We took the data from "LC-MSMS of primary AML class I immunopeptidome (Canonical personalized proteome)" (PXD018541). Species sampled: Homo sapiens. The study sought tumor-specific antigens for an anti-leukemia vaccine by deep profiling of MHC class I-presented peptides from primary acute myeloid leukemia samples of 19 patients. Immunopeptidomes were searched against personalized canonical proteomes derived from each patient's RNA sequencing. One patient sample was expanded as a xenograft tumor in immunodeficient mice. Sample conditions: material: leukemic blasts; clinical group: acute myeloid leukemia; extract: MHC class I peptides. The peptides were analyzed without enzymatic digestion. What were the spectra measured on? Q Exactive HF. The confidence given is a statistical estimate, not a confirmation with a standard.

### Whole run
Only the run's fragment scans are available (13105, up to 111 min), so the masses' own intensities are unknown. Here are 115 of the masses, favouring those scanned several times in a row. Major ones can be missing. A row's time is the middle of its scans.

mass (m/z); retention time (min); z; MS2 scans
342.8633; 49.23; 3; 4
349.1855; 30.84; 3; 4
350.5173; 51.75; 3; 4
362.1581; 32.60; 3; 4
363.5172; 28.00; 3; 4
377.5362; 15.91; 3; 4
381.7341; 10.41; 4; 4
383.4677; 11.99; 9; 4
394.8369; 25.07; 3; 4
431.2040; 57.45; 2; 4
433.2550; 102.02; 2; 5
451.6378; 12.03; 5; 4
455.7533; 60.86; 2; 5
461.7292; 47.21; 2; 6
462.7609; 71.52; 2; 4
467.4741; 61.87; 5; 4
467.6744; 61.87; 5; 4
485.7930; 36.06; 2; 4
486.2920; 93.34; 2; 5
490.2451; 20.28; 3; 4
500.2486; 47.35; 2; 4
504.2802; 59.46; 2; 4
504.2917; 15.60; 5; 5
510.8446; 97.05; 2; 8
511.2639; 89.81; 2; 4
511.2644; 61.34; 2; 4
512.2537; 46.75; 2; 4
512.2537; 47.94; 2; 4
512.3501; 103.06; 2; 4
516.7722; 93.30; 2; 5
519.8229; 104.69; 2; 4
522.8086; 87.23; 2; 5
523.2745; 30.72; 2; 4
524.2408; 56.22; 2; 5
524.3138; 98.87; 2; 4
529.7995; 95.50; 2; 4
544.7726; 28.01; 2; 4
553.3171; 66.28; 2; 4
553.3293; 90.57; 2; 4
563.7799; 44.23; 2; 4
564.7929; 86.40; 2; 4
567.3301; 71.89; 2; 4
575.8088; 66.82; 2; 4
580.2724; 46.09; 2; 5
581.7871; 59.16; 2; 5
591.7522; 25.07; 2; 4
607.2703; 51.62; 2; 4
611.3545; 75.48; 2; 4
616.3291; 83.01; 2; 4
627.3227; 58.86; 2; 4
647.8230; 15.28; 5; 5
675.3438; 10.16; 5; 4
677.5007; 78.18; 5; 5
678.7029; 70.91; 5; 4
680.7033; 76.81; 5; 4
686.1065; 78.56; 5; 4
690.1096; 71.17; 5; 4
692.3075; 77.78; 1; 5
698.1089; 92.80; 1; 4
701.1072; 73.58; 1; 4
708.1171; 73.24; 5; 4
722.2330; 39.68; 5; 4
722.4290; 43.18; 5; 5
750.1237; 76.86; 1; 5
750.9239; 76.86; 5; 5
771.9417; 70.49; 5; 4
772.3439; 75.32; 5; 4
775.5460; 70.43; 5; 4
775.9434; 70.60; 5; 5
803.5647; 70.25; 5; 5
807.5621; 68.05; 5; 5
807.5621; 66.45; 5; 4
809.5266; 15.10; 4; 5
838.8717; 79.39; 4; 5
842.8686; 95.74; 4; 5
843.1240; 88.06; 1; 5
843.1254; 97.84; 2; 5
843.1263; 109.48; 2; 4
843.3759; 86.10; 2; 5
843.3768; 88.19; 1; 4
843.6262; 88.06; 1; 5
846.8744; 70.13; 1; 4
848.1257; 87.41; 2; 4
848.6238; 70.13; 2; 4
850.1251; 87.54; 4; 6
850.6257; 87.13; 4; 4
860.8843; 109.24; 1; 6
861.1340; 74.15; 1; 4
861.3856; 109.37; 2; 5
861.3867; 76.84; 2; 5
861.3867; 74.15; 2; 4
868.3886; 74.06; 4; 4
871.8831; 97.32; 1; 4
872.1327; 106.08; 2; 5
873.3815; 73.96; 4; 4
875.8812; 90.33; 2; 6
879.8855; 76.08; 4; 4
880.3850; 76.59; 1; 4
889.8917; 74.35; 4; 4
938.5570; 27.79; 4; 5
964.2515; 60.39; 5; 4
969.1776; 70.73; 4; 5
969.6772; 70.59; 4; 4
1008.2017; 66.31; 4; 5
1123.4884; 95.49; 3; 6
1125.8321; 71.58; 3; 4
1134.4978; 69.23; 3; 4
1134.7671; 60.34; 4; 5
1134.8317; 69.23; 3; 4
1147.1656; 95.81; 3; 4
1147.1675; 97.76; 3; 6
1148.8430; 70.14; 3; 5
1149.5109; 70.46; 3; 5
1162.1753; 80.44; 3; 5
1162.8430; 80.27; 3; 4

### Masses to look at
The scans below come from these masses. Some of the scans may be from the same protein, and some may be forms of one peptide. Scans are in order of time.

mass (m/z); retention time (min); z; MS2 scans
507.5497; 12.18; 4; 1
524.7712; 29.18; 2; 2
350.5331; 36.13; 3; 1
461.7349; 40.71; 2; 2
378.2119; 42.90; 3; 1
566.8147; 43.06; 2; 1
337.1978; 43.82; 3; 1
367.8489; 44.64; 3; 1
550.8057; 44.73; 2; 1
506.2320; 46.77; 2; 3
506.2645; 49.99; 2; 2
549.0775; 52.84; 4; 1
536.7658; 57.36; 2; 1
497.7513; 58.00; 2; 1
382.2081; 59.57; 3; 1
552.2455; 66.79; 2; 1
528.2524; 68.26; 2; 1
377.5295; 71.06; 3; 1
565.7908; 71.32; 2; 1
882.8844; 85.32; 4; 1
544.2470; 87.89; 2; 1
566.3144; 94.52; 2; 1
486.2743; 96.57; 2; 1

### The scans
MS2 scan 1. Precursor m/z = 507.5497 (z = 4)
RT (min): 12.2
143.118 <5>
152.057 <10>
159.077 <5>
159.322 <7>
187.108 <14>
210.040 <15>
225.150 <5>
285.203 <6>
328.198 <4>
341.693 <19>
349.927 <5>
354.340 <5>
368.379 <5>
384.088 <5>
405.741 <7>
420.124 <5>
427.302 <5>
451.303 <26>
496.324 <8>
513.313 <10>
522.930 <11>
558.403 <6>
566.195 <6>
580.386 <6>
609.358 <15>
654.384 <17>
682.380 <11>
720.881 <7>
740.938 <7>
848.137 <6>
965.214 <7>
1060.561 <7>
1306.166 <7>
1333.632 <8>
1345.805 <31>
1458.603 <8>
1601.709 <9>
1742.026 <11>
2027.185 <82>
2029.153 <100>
Candidates, best first:
  RKPYHKKRKYELGRPA (fairly confident, 90%)
From: Small ribosomal subunit protein eS8 (RPS8, P62241)
Annotated peaks:
y2	187.11
b2	285.20
b5++	341.69
b6++	405.74
y5	513.31
y10++	609.36
a5	654.38
b5	682.38
y11	1345.81
parent	2027.19

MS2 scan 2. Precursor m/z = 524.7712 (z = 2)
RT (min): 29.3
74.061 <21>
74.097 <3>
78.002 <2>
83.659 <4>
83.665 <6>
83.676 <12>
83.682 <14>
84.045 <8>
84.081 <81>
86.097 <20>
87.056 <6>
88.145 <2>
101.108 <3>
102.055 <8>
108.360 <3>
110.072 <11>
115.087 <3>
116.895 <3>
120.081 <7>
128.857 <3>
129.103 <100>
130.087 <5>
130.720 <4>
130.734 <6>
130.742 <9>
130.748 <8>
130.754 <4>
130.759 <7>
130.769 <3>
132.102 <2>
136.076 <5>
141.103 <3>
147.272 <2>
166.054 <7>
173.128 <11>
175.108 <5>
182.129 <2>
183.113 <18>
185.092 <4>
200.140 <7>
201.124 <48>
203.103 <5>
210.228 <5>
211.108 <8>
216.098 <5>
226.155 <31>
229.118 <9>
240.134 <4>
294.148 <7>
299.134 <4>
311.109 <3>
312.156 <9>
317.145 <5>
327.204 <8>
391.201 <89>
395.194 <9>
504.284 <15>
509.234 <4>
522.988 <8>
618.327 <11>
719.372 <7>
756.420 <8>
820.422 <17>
Candidates, best first:
  EVTTNIPKM[Oxidation] (confident, 99%)
From: Volume-regulated anion channel subunit LRRC8D (LRRC8D, Q7L1W4)
Annotated peaks:
imm(T)	74.06
imm(E-H2O)	84.05
imm(K-NH3)	84.08
imm(L/I)	86.10
imm(N)	87.06
imm(K)	101.11
a1	102.06
y1	166.05
a2	201.12
b2-H2O	211.11
b2	229.12
y2	294.15
int TTN-H2O	299.13
b3-H2O	312.16
int TTN	317.15
y3-CH4SO	327.20
y3	391.20
y4	504.28
y5	618.33
y6	719.37
y7-CH4SO	756.42
y7	820.42

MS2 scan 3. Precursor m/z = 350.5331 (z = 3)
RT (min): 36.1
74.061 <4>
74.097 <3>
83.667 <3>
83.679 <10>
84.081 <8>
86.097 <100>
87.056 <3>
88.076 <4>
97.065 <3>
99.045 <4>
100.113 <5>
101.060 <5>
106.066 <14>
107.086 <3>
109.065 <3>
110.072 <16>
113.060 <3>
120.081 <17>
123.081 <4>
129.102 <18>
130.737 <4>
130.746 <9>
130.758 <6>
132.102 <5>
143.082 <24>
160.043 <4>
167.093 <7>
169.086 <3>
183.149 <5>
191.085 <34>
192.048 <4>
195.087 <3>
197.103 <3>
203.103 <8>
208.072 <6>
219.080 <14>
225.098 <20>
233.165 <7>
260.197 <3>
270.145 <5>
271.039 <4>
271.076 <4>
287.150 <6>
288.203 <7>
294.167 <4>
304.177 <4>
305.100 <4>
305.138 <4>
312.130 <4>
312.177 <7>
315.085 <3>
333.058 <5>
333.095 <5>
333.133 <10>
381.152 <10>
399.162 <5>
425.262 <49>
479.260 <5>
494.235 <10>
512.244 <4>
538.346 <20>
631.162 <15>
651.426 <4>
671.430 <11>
Candidates, best first:
  SHSSIIHRL (confident, 99%)
From: Serine/threonine-protein kinase TAO2 (TAOK2, Q9UL54)
Annotated peaks:
imm(L/I)	86.10
imm(H)	110.07
y1	132.10
a2	197.10
b2	225.10
y2	288.20
int HR	294.17
b3	312.13
b4-H2O	381.15
b4	399.16
y3	425.26
b5-H2O	494.24
b5	512.24
y4	538.35
y5	651.43

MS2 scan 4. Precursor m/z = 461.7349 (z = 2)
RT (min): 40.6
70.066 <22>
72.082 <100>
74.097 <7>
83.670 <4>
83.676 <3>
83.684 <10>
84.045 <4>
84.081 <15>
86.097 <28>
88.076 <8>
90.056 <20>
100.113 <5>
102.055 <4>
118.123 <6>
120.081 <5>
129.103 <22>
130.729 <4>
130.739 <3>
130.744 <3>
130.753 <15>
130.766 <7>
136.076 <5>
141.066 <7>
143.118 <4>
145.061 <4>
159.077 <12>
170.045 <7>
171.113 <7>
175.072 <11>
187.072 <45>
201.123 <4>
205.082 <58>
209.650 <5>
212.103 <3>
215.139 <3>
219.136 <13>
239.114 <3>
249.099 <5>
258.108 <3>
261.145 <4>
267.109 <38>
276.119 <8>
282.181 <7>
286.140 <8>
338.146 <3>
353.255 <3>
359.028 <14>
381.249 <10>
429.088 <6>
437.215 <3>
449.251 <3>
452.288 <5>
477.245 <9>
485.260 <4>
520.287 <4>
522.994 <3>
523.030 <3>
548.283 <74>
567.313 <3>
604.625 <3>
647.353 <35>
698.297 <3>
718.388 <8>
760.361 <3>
Candidates, best first:
  HEPLAVADA (confident, 99%)
From: Nucleolar protein 58 (NOP58, Q9Y2X3)
Annotated peaks:
imm(P)	70.07
imm(V)	72.08
imm(E-H2O)	84.05
imm(L/I)	86.10
y1	90.06
imm(E)	102.06
int AV-CO	143.12
int AV	171.11
y2-H2O	187.07
y2	205.08
a2	239.11
b2-H2O	249.10
y3-H2O	258.11
b2	267.11
y3	276.12
int PLA	282.18
int VAD	286.14
int PLAV	381.25
a4	449.25
int PLAVA	452.29
b4	477.25
a5	520.29
b5	548.28
int PLAVAD	567.31
b6	647.35
b7	718.39

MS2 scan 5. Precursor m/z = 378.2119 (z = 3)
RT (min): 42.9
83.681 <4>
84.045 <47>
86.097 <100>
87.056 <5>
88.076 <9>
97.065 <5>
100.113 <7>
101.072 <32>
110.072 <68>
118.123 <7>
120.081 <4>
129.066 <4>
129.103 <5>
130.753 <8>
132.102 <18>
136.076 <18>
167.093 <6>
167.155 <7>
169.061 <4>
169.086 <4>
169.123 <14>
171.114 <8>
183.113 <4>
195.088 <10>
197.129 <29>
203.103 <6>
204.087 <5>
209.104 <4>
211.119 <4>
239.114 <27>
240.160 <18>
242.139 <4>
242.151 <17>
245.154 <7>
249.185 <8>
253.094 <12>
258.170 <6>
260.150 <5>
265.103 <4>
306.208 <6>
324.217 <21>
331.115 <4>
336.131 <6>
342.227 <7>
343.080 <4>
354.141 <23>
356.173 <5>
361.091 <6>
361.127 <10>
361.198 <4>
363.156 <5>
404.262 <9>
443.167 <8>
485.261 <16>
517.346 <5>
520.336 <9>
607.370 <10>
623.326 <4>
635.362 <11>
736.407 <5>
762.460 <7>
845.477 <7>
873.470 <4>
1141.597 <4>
Candidates, best first:
  THDLRIHQL (confident, 99%)
From: Intermembrane lipid transfer protein VPS13D (VPS13D, Q5THJ4)
Annotated peaks:
imm(Q-NH3)	84.05
imm(L/I)	86.10
imm(Q)	101.07
imm(H)	110.07
y1	132.10
a2	211.12
b2	239.11
y2-H2O	242.15
b3-H2O	336.13
b3	354.14
int LRIH	520.34
b5	623.33
b6	736.41
y6-NH3	762.46
a7	845.48
b7	873.47

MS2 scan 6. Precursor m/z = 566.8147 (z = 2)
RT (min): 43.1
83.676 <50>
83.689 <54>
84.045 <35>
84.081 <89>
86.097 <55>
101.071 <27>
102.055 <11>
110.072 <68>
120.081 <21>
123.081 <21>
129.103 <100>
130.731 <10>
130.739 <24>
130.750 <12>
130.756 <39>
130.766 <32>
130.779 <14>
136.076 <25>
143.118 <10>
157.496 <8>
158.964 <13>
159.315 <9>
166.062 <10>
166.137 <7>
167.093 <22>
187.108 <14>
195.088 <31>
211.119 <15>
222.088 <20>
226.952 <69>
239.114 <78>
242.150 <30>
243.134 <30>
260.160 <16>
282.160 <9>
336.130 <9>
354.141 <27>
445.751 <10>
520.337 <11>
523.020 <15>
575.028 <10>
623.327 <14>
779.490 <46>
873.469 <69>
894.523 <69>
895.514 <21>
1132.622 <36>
The same neutral mass as scan 5, in a different charge state and at about the same time. The peaks in common include scan 5's b2, b3, b5 and b7.
Candidates, best first:
  THDLRIHQL (confident, 99%)
From: Intermembrane lipid transfer protein VPS13D (VPS13D, Q5THJ4)
Annotated peaks:
imm(Q-NH3)	84.05
imm(L/I)	86.10
imm(Q)	101.07
imm(H)	110.07
a2	211.12
b2	239.11
y2-H2O	242.15
y2-NH3	243.13
y2	260.16
b3-H2O	336.13
b3	354.14
int LRIH	520.34
b5	623.33
y6	779.49
b7	873.47
y7	894.52
parent	1132.62

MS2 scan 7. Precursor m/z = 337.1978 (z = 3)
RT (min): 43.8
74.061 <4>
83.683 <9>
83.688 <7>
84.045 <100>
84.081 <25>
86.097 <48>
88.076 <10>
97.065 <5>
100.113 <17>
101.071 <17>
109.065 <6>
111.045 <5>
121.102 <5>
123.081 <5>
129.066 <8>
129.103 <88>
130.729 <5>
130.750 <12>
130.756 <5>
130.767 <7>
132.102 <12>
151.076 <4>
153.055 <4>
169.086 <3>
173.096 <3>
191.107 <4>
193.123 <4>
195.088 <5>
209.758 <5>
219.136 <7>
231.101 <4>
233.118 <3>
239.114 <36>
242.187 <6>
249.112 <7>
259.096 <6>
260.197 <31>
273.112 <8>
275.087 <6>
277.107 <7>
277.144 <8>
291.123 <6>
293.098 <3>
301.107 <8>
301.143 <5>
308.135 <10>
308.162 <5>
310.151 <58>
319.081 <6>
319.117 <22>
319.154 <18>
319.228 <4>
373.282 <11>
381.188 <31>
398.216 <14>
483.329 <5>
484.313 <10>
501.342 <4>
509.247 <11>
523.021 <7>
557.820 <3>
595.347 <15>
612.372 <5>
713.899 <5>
Candidates, best first:
  THAAQQLKL (confident, 99%)
From: Integrator complex subunit 14 (INTS14, Q96SY0)
Annotated peaks:
a1	74.06
imm(Q-NH3)	84.05
imm(K-NH3)	84.08
imm(L/I)	86.10
imm(Q)	101.07
y1	132.10
b2	239.11
y2-H2O	242.19
y2	260.20
b3	310.15
b6++	319.15
y3	373.28
b4	381.19
y4-H2O	483.33
y4-NH3	484.31
y4	501.34
b5	509.25
y5-NH3	612.37

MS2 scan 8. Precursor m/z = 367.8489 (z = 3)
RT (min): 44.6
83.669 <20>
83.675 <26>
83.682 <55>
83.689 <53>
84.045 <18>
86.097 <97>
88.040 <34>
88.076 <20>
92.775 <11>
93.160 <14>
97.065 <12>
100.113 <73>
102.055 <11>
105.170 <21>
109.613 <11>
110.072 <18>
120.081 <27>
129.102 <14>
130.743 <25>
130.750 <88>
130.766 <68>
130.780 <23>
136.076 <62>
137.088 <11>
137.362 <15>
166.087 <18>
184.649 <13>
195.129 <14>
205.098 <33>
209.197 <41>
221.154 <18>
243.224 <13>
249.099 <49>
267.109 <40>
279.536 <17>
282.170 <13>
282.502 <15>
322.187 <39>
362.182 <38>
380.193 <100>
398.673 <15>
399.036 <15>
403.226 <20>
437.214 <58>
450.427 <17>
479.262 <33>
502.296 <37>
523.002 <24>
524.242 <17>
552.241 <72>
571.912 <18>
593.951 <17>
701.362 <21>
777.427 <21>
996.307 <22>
Candidates, best first:
  EHIVADDRF (confident, 99%)
From: Lanosterol synthase (LSS, P48449)
Annotated peaks:
imm(E-H2O)	84.05
imm(L/I)	86.10
imm(D)	88.04
a1	102.06
imm(H)	110.07
imm(F)	120.08
y1	166.09
b2-H2O	249.10
b2	267.11
y2	322.19
b3-H2O	362.18
b3	380.19
y3	437.21
b4	479.26
y4	552.24

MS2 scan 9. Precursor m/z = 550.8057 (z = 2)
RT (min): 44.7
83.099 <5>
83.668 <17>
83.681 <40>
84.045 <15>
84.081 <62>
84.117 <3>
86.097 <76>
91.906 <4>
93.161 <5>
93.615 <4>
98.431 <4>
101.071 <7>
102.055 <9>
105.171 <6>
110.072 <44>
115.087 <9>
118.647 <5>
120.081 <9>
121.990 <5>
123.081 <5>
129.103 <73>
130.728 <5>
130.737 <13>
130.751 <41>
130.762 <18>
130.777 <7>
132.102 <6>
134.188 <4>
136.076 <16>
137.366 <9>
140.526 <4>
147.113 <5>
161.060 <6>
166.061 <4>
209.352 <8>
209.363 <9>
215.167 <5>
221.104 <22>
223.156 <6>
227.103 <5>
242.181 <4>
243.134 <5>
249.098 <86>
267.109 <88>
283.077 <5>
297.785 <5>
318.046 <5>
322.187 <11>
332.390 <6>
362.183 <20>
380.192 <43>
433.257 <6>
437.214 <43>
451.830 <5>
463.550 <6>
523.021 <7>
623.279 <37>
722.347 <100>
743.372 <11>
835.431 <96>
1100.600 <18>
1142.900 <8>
Candidates, best first: not identified
Several fragments fit a peptide of similar m/z: EHIVADDRF (2+, m/z 551.27): b2 267.11, y2 322.19, b3 380.19, y3 437.21, y5 623.28, y6 722.35, y7 835.43

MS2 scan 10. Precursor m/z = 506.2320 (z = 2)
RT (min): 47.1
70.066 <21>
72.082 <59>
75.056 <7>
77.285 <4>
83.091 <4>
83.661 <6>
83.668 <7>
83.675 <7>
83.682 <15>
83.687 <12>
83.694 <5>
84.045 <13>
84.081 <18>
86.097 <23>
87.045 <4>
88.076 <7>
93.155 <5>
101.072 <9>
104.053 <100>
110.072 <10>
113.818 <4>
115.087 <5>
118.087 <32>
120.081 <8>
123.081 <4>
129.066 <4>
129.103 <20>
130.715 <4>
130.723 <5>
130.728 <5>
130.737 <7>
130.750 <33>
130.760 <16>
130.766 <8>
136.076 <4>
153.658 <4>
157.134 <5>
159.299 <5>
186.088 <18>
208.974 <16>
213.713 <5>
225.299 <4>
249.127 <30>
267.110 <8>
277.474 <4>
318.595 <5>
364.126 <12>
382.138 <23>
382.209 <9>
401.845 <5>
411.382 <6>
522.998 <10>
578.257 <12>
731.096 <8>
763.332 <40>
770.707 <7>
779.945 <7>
Candidates, best first:
  EHDPVGQMV (confident, 98%)
From: Exportin-2 (CSE1L, P55060)
Annotated peaks:
imm(P)	70.07
imm(V)	72.08
imm(E-H2O)	84.05
imm(Q)	101.07
imm(M)	104.05
imm(H)	110.07
y1	118.09
int GQ	186.09
y2	249.13
b2	267.11
b3-H2O	364.13
b3	382.14
int PVGQ	382.21
b5	578.26
b7	763.33

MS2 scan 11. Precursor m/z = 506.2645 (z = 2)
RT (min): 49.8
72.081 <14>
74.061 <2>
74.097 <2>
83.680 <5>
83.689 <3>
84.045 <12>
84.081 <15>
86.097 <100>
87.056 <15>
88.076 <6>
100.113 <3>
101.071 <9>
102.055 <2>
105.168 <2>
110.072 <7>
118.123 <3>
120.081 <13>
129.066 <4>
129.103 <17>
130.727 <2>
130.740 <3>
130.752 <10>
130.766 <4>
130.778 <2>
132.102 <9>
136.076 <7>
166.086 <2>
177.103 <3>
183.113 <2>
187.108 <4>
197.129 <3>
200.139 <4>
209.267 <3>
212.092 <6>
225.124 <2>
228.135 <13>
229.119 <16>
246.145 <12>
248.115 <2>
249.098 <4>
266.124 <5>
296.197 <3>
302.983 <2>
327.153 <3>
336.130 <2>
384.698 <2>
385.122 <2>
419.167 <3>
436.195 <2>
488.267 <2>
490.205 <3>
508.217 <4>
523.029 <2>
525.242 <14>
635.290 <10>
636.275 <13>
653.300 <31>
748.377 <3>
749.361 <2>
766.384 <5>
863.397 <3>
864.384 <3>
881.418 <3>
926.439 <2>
Candidates, best first:
  QHSTAQLNL (confident, 99%)
From: Zinc finger and BTB domain-containing protein 1 (ZBTB1, Q9Y2K1)
Annotated peaks:
imm(T)	74.06
imm(Q-NH3)	84.05
imm(L/I)	86.10
imm(N)	87.06
a1	101.07
imm(H)	110.07
y1	132.10
y2-H2O	228.14
y2-NH3	229.12
y2	246.15
b2-H2O	248.12
b2-NH3	249.10
b2	266.12
b6++	327.15
b3-NH3	336.13
b4-H2O	436.20
b5-NH3	508.22
b5	525.24
b6-H2O	635.29
b6-NH3	636.28
b6	653.30
b7-H2O	748.38
b7-NH3	749.36
b7	766.38
b8-NH3	863.40

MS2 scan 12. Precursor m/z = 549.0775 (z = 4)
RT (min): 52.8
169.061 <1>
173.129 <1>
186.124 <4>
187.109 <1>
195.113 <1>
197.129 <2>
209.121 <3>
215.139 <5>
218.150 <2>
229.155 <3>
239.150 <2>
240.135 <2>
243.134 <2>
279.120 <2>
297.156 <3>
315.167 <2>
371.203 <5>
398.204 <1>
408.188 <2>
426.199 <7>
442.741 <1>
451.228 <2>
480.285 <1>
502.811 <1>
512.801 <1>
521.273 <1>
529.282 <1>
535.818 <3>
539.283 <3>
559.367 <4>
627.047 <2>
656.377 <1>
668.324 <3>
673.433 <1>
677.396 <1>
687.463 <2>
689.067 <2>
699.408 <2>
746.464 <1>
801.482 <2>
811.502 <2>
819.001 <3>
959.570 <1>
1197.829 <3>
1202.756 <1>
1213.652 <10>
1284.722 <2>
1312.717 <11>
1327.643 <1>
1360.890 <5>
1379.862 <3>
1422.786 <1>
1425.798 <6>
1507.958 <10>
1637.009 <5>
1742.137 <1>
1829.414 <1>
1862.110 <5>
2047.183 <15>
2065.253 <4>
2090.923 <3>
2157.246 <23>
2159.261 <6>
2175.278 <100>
Candidates, best first:
  EGKELEFYLRKIKARKGK (fairly confident, 90%)
From: Small ribosomal subunit protein eS8 (RPS8, P62241)
Annotated peaks:
b2-H2O	169.06
y2-H2O	186.12
y2-NH3	187.11
b3-H2O	297.16
b3	315.17
b4-H2O	426.20
b5-H2O	539.28
y5	559.37
y15+++	627.05
b6-H2O	668.32
y6	687.46
y13++	819.00
y10	1197.83
y11	1360.89
y12	1507.96
y13	1637.01
y15-NH3	1862.11
b17	2047.18

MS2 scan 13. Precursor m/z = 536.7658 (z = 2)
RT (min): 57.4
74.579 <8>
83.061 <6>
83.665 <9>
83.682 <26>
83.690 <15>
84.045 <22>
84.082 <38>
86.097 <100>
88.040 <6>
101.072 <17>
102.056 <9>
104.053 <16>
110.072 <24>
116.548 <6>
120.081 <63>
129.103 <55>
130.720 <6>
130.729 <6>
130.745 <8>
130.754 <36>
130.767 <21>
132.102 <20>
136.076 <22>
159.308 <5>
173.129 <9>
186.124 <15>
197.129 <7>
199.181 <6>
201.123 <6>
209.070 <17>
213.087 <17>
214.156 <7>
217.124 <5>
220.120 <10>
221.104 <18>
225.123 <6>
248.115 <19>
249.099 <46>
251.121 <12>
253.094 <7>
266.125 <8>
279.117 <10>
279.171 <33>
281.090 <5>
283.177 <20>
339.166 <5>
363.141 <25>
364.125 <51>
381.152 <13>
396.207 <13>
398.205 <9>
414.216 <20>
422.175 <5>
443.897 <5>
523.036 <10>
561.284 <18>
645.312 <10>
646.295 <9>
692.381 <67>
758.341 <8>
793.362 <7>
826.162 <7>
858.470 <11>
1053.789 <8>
Candidates, best first:
  QHDPGKMFI (confident, 99%)
From: RNA-binding protein Musashi homolog 2 (MSI2, Q96DH6)
Annotated peaks:
imm(Q-NH3)	84.05
imm(K-NH3)	84.08
imm(L/I)	86.10
imm(D)	88.04
a1	101.07
imm(M)	104.05
imm(H)	110.07
imm(F)	120.08
y1	132.10
int GK	186.12
int DP	213.09
b2-H2O	248.12
b2-NH3	249.10
int MF-CO	251.12
int HD	253.09
b2	266.13
int MF	279.12
y2	279.17
int PGK	283.18
b3-H2O	363.14
b3-NH3	364.13
b3	381.15
int DPGK	398.21
int PGKM	414.22
int PGKMF	561.28
b6-H2O	645.31
b6-NH3	646.30
y6	692.38

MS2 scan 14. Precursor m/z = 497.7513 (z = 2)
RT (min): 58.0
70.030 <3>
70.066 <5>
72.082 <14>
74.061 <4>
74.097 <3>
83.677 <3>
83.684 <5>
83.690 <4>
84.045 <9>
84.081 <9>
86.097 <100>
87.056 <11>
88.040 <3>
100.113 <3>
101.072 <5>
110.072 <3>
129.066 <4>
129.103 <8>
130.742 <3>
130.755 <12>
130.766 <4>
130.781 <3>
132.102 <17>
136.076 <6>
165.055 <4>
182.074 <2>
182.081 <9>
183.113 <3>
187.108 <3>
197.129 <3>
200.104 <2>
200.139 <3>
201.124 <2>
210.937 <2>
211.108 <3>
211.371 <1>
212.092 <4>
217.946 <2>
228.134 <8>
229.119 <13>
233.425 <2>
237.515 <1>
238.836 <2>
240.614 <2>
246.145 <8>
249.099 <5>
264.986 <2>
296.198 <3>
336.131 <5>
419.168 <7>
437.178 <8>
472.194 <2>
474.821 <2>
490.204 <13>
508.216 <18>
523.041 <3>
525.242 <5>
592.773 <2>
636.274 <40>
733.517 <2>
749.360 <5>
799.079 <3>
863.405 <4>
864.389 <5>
Relative to scan 11, this peptide measures about 17.03 Da lighter. Shared peaks include scan 11's y1 and y2. Shifted by that mass: that scan's b2 to 249.10, b5 to 508.22, b6 to 636.27, b7 to 749.36.
Candidates, best first:
  [Gln->pyro-Glu]-QHSTAQLNL (confident, 99%)
From: Zinc finger and BTB domain-containing protein 1 (ZBTB1, Q9Y2K1)
Annotated peaks:
imm(T)	74.06
a1	84.05
imm(L/I)	86.10
imm(N)	87.06
imm(Q)	101.07
imm(H)	110.07
y1	132.10
int AQ	200.10
y2-H2O	228.13
y2-NH3	229.12
y2	246.15
b2	249.10
b3	336.13
b4-H2O	419.17
b4	437.18
b5-H2O	490.20
b5	508.22
b6	636.27
b7	749.36
b8	863.41

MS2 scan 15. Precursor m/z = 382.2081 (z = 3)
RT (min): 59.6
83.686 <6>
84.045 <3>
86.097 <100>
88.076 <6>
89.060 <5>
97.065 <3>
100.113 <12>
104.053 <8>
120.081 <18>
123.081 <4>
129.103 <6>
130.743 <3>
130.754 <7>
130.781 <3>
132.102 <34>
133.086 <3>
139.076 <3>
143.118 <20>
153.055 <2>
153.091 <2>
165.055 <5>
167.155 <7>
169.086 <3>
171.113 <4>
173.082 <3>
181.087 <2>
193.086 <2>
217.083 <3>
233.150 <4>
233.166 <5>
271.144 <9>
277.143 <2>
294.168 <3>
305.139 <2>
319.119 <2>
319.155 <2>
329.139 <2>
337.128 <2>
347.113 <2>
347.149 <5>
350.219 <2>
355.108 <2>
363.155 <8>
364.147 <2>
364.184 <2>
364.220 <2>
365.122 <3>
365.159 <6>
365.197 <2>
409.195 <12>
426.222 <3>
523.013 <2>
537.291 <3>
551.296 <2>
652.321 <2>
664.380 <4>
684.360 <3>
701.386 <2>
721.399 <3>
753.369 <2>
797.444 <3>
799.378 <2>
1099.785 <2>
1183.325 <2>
Candidates, best first:
  RHDKFLDTL (confident, 99%)
From: Transformation/transcription domain-associated protein (TRRAP, Q9Y4A5)
Annotated peaks:
imm(L/I)	86.10
imm(F)	120.08
y1	132.10
b2-NH3++	139.08
int DT	217.08
y2	233.15
b2-NH3	277.14
b2	294.17
b3	409.20
b4	537.29
b5	684.36
b6	797.44

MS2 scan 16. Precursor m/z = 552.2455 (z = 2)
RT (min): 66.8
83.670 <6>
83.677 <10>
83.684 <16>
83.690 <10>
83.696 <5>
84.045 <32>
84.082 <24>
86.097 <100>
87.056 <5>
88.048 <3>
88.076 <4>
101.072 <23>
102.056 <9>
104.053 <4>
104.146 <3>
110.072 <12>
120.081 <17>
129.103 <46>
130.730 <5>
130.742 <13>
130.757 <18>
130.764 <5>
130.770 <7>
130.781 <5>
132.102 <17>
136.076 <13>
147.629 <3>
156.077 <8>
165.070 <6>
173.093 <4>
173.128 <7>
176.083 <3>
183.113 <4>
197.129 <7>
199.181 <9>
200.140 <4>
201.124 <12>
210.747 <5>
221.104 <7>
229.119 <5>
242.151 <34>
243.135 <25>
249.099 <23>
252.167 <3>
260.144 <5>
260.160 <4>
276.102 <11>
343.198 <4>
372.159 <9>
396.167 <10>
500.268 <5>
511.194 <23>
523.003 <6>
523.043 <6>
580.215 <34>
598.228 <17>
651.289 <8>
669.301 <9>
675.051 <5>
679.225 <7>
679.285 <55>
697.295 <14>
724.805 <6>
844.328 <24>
Candidates, best first:
  [Gln->pyro-Glu]-QHFDSVM[Oxidation]QL (confident, 99%)
From: MOB kinase activator 1A (MOB1A, Q9H8S9)
Annotated peaks:
a1	84.05
imm(L/I)	86.10
imm(Q)	101.07
imm(M)	104.05
imm(H)	110.07
imm(F)	120.08
y1	132.10
a2	221.10
y2-H2O	242.15
y2-NH3	243.14
b2	249.10
y2	260.16
int M[Oxidation]Q	276.10
y3-CH4SO	343.20
b3	396.17
b4	511.19
b5-H2O	580.22
b5	598.23
a6	669.30
b6-H2O	679.29
b6	697.30
b7	844.33

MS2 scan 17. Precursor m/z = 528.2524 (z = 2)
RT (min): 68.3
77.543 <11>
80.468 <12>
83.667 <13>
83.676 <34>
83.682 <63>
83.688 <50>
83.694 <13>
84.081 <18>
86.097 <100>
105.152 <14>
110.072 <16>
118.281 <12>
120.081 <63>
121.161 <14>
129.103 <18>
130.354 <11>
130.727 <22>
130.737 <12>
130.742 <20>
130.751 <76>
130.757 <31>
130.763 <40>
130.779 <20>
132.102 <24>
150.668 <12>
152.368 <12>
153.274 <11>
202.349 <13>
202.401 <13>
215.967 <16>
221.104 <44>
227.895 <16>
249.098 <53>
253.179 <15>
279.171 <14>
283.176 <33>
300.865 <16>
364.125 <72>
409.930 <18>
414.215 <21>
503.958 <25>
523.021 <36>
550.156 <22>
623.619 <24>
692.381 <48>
Compared with scan 13, the neutral mass is about 17.03 Da lighter. Shared peaks include that scan's y1, y2 and y6. Moved by the same mass: scan 13's b2 to 249.10, b3 to 364.13.
Candidates, best first:
  [Gln->pyro-Glu]-QHDPGKMFI (confident, 98%)
From: RNA-binding protein Musashi homolog 2 (MSI2, Q96DH6)
Annotated peaks:
imm(K-NH3)	84.08
imm(L/I)	86.10
imm(H)	110.07
imm(F)	120.08
y1	132.10
a2	221.10
b2	249.10
y2	279.17
int PGK	283.18
b3	364.13
int PGKM	414.22
y6	692.38

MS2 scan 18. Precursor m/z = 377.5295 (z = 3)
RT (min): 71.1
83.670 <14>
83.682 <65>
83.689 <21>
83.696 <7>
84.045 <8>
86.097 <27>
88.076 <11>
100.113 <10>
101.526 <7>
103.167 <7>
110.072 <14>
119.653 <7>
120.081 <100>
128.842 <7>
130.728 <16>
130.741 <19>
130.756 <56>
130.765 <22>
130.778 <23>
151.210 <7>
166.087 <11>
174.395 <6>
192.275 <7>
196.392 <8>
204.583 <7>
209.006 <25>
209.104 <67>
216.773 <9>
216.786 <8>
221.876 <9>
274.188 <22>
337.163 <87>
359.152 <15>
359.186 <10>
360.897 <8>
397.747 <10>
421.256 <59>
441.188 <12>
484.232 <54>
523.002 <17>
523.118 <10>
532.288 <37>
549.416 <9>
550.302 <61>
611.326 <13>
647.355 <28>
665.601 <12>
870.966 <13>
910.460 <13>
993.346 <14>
Candidates, best first:
  AHQFPEVRF (confident, 99%)
From: BOS complex subunit NCLN (NCLN, Q969V3)
Annotated peaks:
imm(E-H2O)	84.05
imm(H)	110.07
imm(F)	120.08
y1	166.09
b2	209.10
b3	337.16
y3	421.26
b4	484.23
y4-H2O	532.29
y4	550.30
y5	647.36

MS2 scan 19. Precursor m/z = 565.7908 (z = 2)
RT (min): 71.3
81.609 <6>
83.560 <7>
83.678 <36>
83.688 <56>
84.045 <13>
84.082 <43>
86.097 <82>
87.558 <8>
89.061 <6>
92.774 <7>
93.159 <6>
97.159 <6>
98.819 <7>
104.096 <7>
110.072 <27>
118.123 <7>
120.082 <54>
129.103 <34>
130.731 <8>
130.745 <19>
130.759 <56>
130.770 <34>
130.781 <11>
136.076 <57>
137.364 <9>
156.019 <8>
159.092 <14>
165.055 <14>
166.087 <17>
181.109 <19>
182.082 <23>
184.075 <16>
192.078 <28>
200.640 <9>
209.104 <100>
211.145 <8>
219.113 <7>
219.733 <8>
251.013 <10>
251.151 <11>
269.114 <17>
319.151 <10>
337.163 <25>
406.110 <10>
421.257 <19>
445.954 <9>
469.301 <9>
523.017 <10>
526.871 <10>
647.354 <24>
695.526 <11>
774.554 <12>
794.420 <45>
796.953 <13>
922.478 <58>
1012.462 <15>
Same neutral mass as scan 18, in a different charge state and at about the same time. Recurring here: scan 18's b2, b3, y1, y3 and y5.
Candidates, best first:
  AHQFPEVRF (confident, 99%)
From: BOS complex subunit NCLN (NCLN, Q969V3)
Annotated peaks:
imm(E-H2O)	84.05
imm(H)	110.07
imm(F)	120.08
y1	166.09
a2	181.11
b2	209.10
b3-H2O	319.15
b3	337.16
y3	421.26
y5	647.35
y6	794.42
y7	922.48

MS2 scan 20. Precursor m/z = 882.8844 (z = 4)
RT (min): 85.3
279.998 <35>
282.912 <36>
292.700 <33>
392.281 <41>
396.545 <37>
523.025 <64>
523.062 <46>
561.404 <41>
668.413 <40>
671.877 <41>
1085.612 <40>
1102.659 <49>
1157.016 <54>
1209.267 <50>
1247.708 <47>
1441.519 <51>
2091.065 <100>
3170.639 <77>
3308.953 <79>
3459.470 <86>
Candidates, best first: not identified

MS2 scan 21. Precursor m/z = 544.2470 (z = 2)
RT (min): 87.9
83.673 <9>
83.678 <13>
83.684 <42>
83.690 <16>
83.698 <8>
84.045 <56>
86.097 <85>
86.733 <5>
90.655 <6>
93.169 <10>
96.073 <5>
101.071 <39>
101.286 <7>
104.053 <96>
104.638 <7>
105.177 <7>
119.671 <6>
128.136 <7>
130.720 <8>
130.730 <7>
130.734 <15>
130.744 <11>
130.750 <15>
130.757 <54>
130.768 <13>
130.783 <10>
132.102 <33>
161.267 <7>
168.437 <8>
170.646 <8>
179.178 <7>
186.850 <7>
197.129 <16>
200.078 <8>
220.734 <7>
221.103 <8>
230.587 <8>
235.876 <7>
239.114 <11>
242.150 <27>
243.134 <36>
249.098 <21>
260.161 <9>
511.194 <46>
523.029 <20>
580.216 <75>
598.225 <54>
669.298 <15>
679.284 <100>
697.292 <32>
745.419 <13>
Against scan 16, the neutral mass is about 16.00 Da lighter. The peaks in common include scan 16's b2, b4, b5, b6, y1 and y2.
Candidates, best first:
  [Gln->pyro-Glu]-QHFDSVMQL (confident, 99%)
From: MOB kinase activator 1A (MOB1A, Q9H8S9)
Annotated peaks:
a1	84.05
imm(L/I)	86.10
imm(Q)	101.07
imm(M)	104.05
y1	132.10
a2	221.10
y2-H2O	242.15
y2-NH3	243.13
b2	249.10
y2	260.16
b4	511.19
b5-H2O	580.22
b5	598.23
a6	669.30
b6-H2O	679.28
b6	697.29

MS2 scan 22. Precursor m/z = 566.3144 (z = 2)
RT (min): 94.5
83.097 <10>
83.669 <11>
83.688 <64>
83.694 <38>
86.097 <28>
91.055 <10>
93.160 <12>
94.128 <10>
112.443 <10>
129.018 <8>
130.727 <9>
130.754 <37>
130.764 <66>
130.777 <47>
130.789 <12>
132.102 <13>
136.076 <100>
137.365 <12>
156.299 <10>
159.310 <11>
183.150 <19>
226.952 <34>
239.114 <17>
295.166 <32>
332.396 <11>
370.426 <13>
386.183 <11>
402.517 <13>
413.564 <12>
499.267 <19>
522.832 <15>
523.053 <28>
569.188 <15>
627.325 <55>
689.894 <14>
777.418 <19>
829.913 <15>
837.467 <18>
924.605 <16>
Candidates, best first:
  THFLQPIYL (confident, 99%)
From: Double-stranded RNA-specific adenosine deaminase (ADAR, P55265)
Annotated peaks:
imm(L/I)	86.10
y1	132.10
imm(Y)	136.08
b2	239.11
y2	295.17
b3	386.18
b4	499.27
b5	627.33
b7	837.47

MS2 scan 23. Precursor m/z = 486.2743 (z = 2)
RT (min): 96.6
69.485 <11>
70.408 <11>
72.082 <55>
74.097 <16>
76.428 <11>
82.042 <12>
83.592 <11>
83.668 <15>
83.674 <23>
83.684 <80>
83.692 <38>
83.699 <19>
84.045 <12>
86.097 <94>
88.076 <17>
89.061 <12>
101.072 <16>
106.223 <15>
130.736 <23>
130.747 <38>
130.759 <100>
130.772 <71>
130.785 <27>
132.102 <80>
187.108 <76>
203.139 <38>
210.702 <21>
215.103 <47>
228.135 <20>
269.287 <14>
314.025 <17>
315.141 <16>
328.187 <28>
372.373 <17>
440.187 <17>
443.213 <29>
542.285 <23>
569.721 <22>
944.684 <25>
Candidates, best first:
  DVIDVVQAL (confident, 99%)
From: Dynein axonemal assembly factor 9 (DNAAF9, Q5TEA3)
Annotated peaks:
imm(V)	72.08
imm(Q-NH3)	84.05
imm(L/I)	86.10
imm(Q)	101.07
y1	132.10
a2	187.11
y2	203.14
b2	215.10
b3	328.19
b4	443.21
b5	542.29

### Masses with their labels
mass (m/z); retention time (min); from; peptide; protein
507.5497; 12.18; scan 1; RKPYHKKRKYELGRPA; RPS8
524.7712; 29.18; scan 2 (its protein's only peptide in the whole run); EVTTNIPKM[Oxidation]; LRRC8D (rests on one peptide)
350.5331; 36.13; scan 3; SHSSIIHRL; TAOK2
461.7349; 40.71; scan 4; HEPLAVADA; NOP58
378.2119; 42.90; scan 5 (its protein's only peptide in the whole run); THDLRIHQL; VPS13D (rests on one peptide)
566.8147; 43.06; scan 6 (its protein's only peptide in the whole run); THDLRIHQL; VPS13D (rests on one peptide)
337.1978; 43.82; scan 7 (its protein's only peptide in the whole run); THAAQQLKL; INTS14 (rests on one peptide)
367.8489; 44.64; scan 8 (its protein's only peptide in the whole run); EHIVADDRF; LSS (rests on one peptide)
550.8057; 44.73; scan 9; unknown; -
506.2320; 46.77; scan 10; EHDPVGQMV; CSE1L
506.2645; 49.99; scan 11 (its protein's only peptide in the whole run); QHSTAQLNL; ZBTB1 (rests on one peptide)
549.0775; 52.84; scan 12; EGKELEFYLRKIKARKGK; RPS8
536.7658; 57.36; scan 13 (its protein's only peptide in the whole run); QHDPGKMFI; MSI2 (rests on one peptide)
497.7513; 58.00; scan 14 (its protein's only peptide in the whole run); [Gln->pyro-Glu]-QHSTAQLNL; ZBTB1 (rests on one peptide)
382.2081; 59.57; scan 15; RHDKFLDTL; TRRAP
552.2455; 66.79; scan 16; [Gln->pyro-Glu]-QHFDSVM[Oxidation]QL; MOB1A
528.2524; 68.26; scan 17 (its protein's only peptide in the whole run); [Gln->pyro-Glu]-QHDPGKMFI; MSI2 (rests on one peptide)
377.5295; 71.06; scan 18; AHQFPEVRF; NCLN
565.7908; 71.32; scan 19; AHQFPEVRF; NCLN
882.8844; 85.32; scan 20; unknown; -
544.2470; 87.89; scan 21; [Gln->pyro-Glu]-QHFDSVMQL; MOB1A
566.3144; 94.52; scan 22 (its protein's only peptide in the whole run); THFLQPIYL; ADAR (rests on one peptide)
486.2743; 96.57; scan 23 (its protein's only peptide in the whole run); DVIDVVQAL; DNAAF9 (rests on one peptide)

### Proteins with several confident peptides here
- Scans 1 and 12: 2 peptides of Small ribosomal subunit protein eS8 (RPS8, P62241). These scans cover residues 18-33 and 191-208 of its 208 residues.